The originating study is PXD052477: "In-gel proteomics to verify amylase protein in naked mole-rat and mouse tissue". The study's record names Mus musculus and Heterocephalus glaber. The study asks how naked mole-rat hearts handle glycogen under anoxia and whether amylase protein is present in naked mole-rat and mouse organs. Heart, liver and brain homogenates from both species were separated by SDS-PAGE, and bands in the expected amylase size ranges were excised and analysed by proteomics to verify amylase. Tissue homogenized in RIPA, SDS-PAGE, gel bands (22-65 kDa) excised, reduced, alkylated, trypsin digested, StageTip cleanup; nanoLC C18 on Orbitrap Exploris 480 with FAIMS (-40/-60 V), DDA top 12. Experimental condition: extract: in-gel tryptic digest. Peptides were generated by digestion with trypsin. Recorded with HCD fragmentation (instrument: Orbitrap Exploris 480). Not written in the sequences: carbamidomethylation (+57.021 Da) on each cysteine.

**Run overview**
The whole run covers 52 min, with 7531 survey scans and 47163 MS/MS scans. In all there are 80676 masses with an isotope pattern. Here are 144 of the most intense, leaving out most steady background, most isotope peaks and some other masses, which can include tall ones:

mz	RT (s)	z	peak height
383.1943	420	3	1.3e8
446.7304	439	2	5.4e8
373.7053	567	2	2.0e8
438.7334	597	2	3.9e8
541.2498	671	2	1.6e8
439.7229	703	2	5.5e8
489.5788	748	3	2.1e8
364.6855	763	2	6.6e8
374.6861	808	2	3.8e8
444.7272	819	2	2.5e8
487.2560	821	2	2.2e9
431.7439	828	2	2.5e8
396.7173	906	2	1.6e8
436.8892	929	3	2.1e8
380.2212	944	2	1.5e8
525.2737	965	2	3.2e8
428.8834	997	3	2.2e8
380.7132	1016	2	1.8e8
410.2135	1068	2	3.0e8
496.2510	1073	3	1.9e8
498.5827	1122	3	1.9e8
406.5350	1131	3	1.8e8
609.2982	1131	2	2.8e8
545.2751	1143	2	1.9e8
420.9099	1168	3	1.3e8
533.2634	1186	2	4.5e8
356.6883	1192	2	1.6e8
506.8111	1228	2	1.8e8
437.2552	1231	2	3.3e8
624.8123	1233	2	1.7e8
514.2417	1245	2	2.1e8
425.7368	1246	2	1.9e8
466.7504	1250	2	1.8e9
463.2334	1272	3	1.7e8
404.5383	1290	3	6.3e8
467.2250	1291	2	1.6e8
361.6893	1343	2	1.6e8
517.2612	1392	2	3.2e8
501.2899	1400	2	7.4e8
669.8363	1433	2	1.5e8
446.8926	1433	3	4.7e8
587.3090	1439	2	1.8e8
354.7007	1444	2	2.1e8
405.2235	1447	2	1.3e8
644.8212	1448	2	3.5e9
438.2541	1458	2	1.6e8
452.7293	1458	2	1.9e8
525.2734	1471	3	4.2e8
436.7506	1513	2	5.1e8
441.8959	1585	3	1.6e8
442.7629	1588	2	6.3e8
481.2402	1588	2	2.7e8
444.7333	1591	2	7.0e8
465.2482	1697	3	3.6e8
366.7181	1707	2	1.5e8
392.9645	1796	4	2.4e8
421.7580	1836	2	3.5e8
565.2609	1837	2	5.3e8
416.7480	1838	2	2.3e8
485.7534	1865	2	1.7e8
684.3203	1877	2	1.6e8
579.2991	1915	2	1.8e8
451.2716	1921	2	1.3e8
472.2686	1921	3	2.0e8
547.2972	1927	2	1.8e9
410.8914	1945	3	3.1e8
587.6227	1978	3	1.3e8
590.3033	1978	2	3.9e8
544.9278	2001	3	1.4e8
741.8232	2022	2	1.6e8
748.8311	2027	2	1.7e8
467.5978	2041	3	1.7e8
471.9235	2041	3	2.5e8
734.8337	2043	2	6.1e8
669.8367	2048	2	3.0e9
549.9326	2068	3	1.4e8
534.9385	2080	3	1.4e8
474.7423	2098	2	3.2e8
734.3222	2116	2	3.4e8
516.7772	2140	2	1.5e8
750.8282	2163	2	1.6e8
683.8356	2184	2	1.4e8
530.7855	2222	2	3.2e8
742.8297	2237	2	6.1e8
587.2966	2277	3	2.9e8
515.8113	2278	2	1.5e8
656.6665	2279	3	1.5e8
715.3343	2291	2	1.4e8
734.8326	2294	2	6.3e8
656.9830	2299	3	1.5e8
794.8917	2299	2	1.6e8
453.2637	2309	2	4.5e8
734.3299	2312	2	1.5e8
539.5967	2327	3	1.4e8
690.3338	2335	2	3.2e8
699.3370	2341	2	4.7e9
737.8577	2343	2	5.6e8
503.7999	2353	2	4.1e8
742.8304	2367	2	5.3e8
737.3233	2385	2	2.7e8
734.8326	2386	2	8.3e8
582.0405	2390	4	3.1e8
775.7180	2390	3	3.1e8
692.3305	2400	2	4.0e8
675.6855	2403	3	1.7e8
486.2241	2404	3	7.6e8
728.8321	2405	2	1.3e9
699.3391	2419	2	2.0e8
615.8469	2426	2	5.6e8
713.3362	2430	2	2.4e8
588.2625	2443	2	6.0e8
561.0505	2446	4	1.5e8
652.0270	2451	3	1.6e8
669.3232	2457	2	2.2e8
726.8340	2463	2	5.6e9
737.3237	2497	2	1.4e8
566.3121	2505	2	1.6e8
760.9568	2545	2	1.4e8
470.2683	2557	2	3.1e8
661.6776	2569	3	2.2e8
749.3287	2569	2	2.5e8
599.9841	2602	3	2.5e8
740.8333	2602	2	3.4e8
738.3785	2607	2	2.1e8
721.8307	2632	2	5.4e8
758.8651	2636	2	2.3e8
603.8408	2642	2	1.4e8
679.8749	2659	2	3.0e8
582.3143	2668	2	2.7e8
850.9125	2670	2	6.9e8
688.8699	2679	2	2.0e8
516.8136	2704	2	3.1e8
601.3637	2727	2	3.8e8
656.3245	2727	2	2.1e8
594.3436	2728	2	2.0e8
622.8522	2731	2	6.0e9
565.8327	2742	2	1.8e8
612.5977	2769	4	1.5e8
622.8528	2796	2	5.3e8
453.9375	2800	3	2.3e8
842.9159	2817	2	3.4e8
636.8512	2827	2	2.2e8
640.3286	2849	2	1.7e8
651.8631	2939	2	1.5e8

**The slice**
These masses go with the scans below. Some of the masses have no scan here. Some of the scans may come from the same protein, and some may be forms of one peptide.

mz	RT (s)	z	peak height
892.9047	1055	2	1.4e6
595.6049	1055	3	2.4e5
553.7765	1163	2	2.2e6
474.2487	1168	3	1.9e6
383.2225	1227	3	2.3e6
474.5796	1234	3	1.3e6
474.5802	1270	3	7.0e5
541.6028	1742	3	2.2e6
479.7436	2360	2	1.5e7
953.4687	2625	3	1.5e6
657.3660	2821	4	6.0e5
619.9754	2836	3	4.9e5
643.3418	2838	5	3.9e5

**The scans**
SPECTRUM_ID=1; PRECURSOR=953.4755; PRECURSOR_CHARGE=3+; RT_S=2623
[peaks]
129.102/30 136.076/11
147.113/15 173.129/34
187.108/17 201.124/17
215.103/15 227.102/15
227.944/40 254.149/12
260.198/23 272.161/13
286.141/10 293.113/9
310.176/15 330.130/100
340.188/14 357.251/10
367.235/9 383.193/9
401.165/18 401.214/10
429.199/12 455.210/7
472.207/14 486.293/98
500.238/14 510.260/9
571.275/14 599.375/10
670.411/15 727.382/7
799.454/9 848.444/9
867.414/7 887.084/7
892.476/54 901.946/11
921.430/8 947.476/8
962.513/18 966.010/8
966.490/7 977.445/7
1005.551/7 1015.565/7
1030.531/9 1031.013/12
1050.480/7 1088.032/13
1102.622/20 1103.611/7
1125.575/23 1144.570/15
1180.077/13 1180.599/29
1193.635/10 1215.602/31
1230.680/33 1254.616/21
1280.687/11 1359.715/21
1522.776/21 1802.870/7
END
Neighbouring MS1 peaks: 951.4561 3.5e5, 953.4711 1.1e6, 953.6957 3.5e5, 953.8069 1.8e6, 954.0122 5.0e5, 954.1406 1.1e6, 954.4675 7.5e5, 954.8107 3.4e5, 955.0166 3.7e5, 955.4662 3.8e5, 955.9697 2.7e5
Sequence: VDDVAALDEKGYEAKEYYEALPELK
Posterior probability: 99%
Protein: Alpha-1,4 glucan phosphorylase (GW7_00231, G5BLN4, Heterocephalus glaber)
Assigned peaks:
  129.102 y1-H2O
  136.076 imm Y
  147.113 y1
  187.108 a2
  215.103 b2
  227.102 int(PE)
  260.198 y2
  286.141 int(DVA)
  293.113 int(YE)
  330.130 b3
  340.188 int(LPE)
  401.165 int(DDVA)
  429.199 b4
  486.293 y4
  500.238 b5
  571.275 b6
  599.375 y5
  670.411 y6
  727.382 y12 2+
  799.454 y7
  867.414 b16 2+
  901.946 y15 2+
  947.476 parent-H2O 3+
  962.513 y8
  966.010 y16 2+
  1030.531 y17 2+
  1088.032 y18 2+
  1125.575 y9
  1144.570 y19 2+
  1180.077 y20 2+
  1215.602 y21 2+
  1254.616 y10
  1802.870 y15

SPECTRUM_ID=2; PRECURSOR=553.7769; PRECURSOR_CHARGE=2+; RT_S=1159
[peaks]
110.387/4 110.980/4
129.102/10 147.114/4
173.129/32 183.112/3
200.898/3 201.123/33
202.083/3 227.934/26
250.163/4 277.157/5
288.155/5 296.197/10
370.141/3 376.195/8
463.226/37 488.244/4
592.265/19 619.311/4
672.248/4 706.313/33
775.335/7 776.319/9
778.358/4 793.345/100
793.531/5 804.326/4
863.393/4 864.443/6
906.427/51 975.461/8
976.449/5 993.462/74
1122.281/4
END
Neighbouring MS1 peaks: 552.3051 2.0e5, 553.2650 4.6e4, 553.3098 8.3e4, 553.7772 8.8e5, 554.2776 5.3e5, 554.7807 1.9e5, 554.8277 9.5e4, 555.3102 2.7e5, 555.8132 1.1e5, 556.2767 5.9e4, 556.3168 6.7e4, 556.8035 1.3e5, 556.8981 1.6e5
Sequence: ISLSNESSNR
Posterior probability: 99%
Protein: Alpha-1,4 glucan phosphorylase (GW7_00231, G5BLN4, Heterocephalus glaber)
Assigned peaks:
  173.129 a2
  183.112 b2-H2O
  201.123 b2
  202.083 int(SN)
  288.155 int(SLS)
  296.197 b3-H2O
  376.195 y3
  463.226 y4
  592.265 y5
  706.313 y6
  775.335 y7-H2O
  776.319 y7-NH3
  793.345 y7
  906.427 y8
  975.461 y9-H2O
  993.462 y9

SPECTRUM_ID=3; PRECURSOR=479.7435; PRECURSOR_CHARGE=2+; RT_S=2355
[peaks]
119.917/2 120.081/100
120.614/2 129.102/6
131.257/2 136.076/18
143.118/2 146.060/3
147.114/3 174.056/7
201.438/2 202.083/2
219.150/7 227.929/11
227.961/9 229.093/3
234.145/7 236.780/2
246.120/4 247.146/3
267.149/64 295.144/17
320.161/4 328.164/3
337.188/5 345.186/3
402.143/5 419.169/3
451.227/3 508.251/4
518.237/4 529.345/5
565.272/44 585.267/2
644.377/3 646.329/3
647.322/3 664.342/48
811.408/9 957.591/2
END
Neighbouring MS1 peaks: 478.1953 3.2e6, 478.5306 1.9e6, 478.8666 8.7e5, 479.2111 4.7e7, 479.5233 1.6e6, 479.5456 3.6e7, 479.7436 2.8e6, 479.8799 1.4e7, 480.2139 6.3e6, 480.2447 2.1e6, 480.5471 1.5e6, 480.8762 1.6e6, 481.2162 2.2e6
Sequence: no confident match

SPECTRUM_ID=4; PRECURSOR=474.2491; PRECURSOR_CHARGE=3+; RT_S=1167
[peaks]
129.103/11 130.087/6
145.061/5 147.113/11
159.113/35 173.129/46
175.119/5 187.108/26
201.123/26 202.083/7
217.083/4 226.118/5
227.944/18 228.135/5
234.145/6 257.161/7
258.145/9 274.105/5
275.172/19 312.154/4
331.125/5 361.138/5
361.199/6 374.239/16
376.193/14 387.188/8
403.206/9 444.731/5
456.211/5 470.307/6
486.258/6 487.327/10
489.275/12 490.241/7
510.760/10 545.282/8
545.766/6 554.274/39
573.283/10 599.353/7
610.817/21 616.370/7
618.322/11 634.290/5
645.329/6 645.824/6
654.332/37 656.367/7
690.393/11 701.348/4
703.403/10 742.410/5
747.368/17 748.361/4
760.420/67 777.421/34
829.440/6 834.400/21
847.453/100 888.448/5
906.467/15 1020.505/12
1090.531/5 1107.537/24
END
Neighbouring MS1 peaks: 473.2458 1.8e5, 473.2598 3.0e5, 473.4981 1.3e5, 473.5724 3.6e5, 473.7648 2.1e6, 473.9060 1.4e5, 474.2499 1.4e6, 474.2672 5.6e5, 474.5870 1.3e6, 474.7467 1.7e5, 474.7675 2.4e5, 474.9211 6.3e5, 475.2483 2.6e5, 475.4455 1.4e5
Against scan 2, the neutral mass is about 314.19 Da heavier. The peaks in common include scan 2's b2. Moved by the same mass: that scan's y3 to 690.393 (y6 here), y4 to 777.421 (y7 here), y5 to 906.467 (y8 here), y6 to 1020.505 (y9 here), y7 to 1107.537 (y10 here).
Sequence: ISLSNESSNRVSK
Posterior probability: 90%
Protein: Alpha-1,4 glucan phosphorylase (GW7_00231, G5BLN4, Heterocephalus glaber)
Assigned peaks:
  129.103 y1-H2O
  130.087 y1-NH3
  147.113 y1
  173.129 a2
  201.123 b2
  234.145 y2
  331.125 int(SNE)
  444.731 y8-H2O 2+
  510.760 y9 2+
  545.766 y10-NH3 2+
  554.274 y10 2+
  610.817 y11 2+
  645.329 y12-H2O 2+
  645.824 y12-NH3 2+
  654.332 y12 2+
  690.393 y6
  777.421 y7
  888.448 y8-H2O
  906.467 y8
  1020.505 y9
  1107.537 y10
Another precursor seems to contribute: VSGSELVQK, charge 2, m/z 473.76; its peaks: b2 187.108, y2 275.172, y3 374.239, y4 487.327, y5 616.370, y6 703.403, y7 760.420, y8 847.453

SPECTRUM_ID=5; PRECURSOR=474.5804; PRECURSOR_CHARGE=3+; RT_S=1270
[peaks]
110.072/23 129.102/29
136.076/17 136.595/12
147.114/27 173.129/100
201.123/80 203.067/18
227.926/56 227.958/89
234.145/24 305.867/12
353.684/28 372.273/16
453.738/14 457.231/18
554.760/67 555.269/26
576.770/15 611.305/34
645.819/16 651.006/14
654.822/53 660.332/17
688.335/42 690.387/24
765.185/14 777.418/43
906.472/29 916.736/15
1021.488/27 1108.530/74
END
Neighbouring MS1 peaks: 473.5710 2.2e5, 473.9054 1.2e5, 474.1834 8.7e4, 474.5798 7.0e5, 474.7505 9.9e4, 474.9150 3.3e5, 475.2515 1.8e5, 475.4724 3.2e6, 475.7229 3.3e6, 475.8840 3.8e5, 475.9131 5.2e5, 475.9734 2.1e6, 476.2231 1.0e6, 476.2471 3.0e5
Relative to scan 4, this peptide measures about 0.99 Da heavier. The peaks in common include that scan's b2, y1, y2, y6, y7 and y8. Moved by the same mass, divided by the ion's charge: scan 4's y9 to 1021.488, y10 to 1108.530, y10 2+ to 554.760, y11 2+ to 611.305, y12 2+ to 654.822.
Sequence: ISLSN[Deamidated]ESSNRVSK
Posterior probability: 99%
Protein: Alpha-1,4 glucan phosphorylase (GW7_00231, G5BLN4, Heterocephalus glaber)
Assigned peaks:
  129.102 y1-H2O
  147.114 y1
  173.129 a2
  201.123 b2
  203.067 int(SN[Deamidated])
  234.145 y2
  453.738 y8 2+
  554.760 y10 2+
  611.305 y11 2+
  645.819 y12-H2O 2+
  654.822 y12 2+
  690.387 y6
  777.418 y7
  906.472 y8
  1021.488 y9
  1108.530 y10

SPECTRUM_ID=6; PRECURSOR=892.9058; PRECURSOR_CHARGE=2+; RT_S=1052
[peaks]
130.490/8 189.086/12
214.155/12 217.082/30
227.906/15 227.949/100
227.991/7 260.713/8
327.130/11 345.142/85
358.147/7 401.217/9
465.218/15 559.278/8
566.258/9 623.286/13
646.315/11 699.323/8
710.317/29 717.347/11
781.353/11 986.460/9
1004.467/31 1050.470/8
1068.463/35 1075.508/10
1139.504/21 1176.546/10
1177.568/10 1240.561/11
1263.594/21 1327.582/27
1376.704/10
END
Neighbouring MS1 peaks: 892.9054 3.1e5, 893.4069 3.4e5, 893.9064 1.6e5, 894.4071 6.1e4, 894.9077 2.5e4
Sequence: SEQISTAGTEASGTGNM[Oxidation]K
Posterior probability: 99%
Protein: Alpha-1,4 glucan phosphorylase (GW7_00231, G5BLN4, Heterocephalus glaber) (or a close relative)
Assigned peaks:
  189.086 a2
  217.082 b2
  327.130 b3-H2O
  345.142 b3
  401.217 y4-CH4SO
  465.218 y4
  566.258 y5
  623.286 y6
  646.315 b6
  699.323 b7-H2O
  710.317 y7
  717.347 b7
  781.353 y8
  986.460 b10-H2O
  1004.467 b10
  1050.470 y11-H2O
  1068.463 y11
  1075.508 b11
  1139.504 y12
  1176.546 y13-CH4SO
  1240.561 y13
  1263.594 y14-CH4SO
  1327.582 y14

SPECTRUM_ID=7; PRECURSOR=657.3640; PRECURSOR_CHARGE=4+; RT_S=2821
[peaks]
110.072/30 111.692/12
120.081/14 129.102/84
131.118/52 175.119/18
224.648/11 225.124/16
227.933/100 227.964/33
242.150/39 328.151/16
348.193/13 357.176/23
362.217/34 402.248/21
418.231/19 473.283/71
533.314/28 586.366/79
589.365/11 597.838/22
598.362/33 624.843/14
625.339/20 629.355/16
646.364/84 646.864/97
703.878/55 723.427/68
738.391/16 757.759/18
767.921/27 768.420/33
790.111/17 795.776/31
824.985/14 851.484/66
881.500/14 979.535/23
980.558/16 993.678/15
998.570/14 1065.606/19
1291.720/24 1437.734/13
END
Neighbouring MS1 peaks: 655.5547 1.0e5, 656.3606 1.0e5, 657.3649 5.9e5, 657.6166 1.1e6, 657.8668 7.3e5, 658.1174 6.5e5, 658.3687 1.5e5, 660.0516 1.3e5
Sequence: LQDFKSFLLKDPETIQHLANLR
Posterior probability: 99%
Protein: Serine hydroxymethyltransferase (GW7_04694, G5BEE1, Heterocephalus glaber)
Assigned peaks:
  110.072 imm H
  120.081 imm F
  175.119 y1
  225.124 b2-NH3
  242.150 b2
  328.151 int(PET)
  348.193 int(SFL)
  357.176 b3
  362.217 y6 2+
  402.248 y3
  473.283 y4
  533.314 y9 2+
  586.366 y5
  597.838 y10 2+
  646.364 y11 2+
  646.864 y11 2+ isotope
  703.878 y12 2+
  723.427 y6
  767.921 y13 2+
  768.420 y13 2+ isotope
  795.776 y20 3+
  851.484 y7
  979.535 b8
  1065.606 y9
  1291.720 y11

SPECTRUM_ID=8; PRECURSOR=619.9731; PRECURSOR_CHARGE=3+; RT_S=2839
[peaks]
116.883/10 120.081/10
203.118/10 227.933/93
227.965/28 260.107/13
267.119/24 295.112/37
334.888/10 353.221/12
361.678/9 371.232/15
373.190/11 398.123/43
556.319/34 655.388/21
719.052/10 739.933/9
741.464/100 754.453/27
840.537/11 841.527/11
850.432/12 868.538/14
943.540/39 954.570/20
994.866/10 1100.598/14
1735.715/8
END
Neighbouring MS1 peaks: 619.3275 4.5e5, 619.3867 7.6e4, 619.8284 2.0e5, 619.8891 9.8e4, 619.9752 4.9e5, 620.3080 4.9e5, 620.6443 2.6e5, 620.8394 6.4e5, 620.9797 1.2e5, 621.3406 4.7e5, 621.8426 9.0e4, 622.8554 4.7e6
Sequence: unidentified

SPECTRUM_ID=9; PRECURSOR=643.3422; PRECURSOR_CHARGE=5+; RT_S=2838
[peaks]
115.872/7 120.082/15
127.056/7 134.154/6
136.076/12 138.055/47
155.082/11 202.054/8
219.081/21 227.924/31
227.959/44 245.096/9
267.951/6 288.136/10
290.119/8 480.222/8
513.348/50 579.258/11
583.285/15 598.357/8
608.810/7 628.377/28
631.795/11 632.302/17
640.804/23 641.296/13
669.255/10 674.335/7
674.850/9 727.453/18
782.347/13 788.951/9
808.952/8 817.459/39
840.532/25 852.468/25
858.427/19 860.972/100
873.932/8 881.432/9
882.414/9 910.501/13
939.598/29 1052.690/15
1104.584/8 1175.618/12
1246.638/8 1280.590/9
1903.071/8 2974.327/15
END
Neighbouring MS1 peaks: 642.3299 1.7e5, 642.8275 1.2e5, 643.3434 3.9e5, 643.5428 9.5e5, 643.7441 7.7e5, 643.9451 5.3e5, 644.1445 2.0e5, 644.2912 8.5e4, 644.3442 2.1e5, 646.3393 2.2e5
Sequence: AM[Oxidation]ADALLDRGYSLVSGGTDNHLVLVDLRPK
Posterior probability: 90%
Protein: Serine hydroxymethyltransferase (GW7_04694, G5BEE1, Heterocephalus glaber)
Assigned peaks:
  136.076 imm Y
  155.082 b2-CH4SO
  219.081 b2
  290.119 b3
  480.222 int(DNHL)
  513.348 y4
  628.377 y5
  631.795 b12-H2O 2+
  632.302 b12-H2O 2+ isotope
  640.804 b12 2+
  727.453 y6
  788.951 y14 2+
  808.952 y15-NH3 2+
  817.459 y15 2+
  840.532 y7
  852.468 y16-NH3 2+
  860.972 y16 2+
  910.501 y17 2+
  939.598 y8
  1052.690 y9
  1280.590 b12

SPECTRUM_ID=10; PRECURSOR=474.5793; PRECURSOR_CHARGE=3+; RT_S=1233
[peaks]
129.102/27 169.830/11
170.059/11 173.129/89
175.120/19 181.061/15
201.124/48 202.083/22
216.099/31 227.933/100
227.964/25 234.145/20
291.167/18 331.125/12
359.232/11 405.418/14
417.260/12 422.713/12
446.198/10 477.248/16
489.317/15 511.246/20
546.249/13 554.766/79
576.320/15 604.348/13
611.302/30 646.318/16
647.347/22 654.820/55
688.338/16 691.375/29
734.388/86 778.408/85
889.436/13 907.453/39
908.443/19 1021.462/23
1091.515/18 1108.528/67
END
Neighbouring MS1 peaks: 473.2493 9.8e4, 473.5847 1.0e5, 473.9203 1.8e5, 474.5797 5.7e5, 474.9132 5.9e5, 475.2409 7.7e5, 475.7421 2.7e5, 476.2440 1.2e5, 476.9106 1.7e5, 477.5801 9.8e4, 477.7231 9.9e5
The same precursor as scan 5. A modification may sit on another residue here, which would move the fragments between the two sites. Shared peaks include scan 5's b2, y2, y10, y10 2+, y11 2+ and y12 2+.
Sequence: ISLSNESSN[Deamidated]RVSK
Posterior probability: 99%
Protein: Alpha-1,4 glucan phosphorylase (GW7_00231, G5BLN4, Heterocephalus glaber)
Assigned peaks:
  129.102 y1-H2O
  173.129 a2
  201.124 b2
  202.083 int(SN)
  234.145 y2
  331.125 int(SNE)
  446.198 int(SSN[Deamidated]R)
  489.317 y4
  511.246 y9 2+
  546.249 y10-NH3 2+
  554.766 y10 2+
  604.348 y5
  611.302 y11 2+
  646.318 y12-NH3 2+
  654.820 y12 2+
  691.375 y6
  778.408 y7
  889.436 y8-H2O
  907.453 y8
  1091.515 y10-NH3
  1108.528 y10

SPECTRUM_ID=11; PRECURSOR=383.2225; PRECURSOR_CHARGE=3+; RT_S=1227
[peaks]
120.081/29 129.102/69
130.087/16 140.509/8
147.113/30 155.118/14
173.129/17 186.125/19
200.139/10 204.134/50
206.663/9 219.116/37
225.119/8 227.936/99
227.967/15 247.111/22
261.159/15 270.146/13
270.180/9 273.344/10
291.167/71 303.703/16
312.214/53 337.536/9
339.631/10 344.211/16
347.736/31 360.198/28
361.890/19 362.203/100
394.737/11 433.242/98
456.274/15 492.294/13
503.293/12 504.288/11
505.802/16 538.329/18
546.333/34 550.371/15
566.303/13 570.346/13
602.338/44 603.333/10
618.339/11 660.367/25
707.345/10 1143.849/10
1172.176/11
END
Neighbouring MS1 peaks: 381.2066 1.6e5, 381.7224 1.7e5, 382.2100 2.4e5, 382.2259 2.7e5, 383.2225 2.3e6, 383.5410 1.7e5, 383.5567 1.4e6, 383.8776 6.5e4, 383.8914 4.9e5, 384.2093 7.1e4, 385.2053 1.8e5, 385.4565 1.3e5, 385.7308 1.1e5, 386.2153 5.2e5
Sequence: M[Oxidation]VLKNIAASGK
Posterior probability: 99%
Protein: Alpha-1,4 glucan phosphorylase (GW7_00231, G5BLN4, Heterocephalus glaber)
Assigned peaks:
  129.102 y1-H2O
  130.087 y1-NH3
  147.113 y1
  186.125 y2-H2O
  204.134 y2
  219.116 a2
  247.111 b2
  291.167 y3
  360.198 b3
  361.890 parent-CH4SO 3+
  362.203 y4
  394.737 y8 2+
  433.242 y5
  492.294 y10-NH3 2+
  546.333 y6
  602.338 b5
  660.367 y7

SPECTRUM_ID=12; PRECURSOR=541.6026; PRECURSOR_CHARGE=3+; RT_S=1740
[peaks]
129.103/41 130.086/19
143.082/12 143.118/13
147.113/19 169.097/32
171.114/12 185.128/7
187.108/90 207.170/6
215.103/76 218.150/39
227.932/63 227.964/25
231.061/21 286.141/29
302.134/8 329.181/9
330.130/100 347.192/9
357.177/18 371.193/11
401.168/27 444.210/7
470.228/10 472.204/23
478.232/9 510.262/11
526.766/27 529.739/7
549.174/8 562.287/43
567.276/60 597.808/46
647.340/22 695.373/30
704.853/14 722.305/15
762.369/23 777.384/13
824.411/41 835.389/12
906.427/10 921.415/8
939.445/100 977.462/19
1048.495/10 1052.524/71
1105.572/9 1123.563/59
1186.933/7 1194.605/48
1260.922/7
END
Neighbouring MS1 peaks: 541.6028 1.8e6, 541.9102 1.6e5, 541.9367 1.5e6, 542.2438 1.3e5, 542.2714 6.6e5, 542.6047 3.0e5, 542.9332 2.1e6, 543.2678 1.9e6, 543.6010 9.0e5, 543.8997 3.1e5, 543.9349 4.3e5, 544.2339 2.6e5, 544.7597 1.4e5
Relative to scan 1, this peptide measures about 1235.62 Da lighter. The peaks in common include scan 1's b2, b3 and y1. Shifted by that mass, divided by the ion's charge: scan 1's y18 2+ to 470.228 (y8 2+ here), y19 2+ to 526.766 (y9 2+ here), y21 2+ to 597.808 (y11 2+ here).
Sequence: VDDVAALDEKGYEAK
Posterior probability: 99%
Protein: Alpha-1,4 glucan phosphorylase (GW7_00231, G5BLN4, Heterocephalus glaber)
Assigned peaks:
  129.103 y1-H2O
  130.086 y1-NH3
  143.082 int(AA)
  143.118 int(VA-CO)
  147.113 y1
  171.114 int(VA)
  185.128 int(AL)
  187.108 a2
  215.103 b2
  218.150 y2
  231.061 int(DD)
  286.141 int(DVA)
  302.134 a3
  329.181 y3-H2O
  330.130 b3
  347.192 y3
  357.177 int(DVAA)
  371.193 int(AALD)
  401.168 int(DDVA)
  470.228 y8 2+
  478.232 int(EKGY)
  510.262 y4
  526.766 y9 2+
  562.287 y10 2+
  567.276 y5
  597.808 y11 2+
  647.340 y12 2+
  695.373 y6
  704.853 y13 2+
  762.369 y14 2+
  824.411 y7
  939.445 y8
  1052.524 y9
  1123.563 y10
  1194.605 y11

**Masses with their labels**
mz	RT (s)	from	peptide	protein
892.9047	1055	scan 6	SEQISTAGTEASGTGNM[Oxidation]K	Alpha-1,4 glucan phosphorylase (G5BLN4) (or a close relative)
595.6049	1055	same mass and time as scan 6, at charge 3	SEQISTAGTEASGTGNM[Oxidation]K	Alpha-1,4 glucan phosphorylase (G5BLN4) (or a close relative)
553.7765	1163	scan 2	ISLSNESSNR	Alpha-1,4 glucan phosphorylase (G5BLN4)
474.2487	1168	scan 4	ISLSNESSNRVSK	Alpha-1,4 glucan phosphorylase (G5BLN4)
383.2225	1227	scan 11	M[Oxidation]VLKNIAASGK	Alpha-1,4 glucan phosphorylase (G5BLN4)
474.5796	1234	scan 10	ISLSNESSN[Deamidated]RVSK	Alpha-1,4 glucan phosphorylase (G5BLN4)
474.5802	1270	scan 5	ISLSN[Deamidated]ESSNRVSK	Alpha-1,4 glucan phosphorylase (G5BLN4)
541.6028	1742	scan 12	VDDVAALDEKGYEAK	Alpha-1,4 glucan phosphorylase (G5BLN4)
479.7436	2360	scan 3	unknown	-
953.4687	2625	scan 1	VDDVAALDEKGYEAKEYYEALPELK	Alpha-1,4 glucan phosphorylase (G5BLN4)
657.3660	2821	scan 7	LQDFKSFLLKDPETIQHLANLR	Serine hydroxymethyltransferase (G5BEE1)
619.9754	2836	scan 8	unknown	-
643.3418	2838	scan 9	AM[Oxidation]ADALLDRGYSLVSGGTDNHLVLVDLRPK	Serine hydroxymethyltransferase (G5BEE1)

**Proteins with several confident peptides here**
- Scans 1, 2, 4, 5, 6, 10, 11 and 12: 6 peptides of Alpha-1,4 glucan phosphorylase (GW7_00231, G5BLN4, Heterocephalus glaber). These scans cover residues 669-686, 721-745, 806-816 and 840-852 of its 858 residues. 1 of the peptides could also come from a close relative.
- Scans 7 and 9: 2 peptides of Serine hydroxymethyltransferase (GW7_04694, G5BEE1, Heterocephalus glaber). These scans cover residues 406-435 and 504-525 of its 543 residues.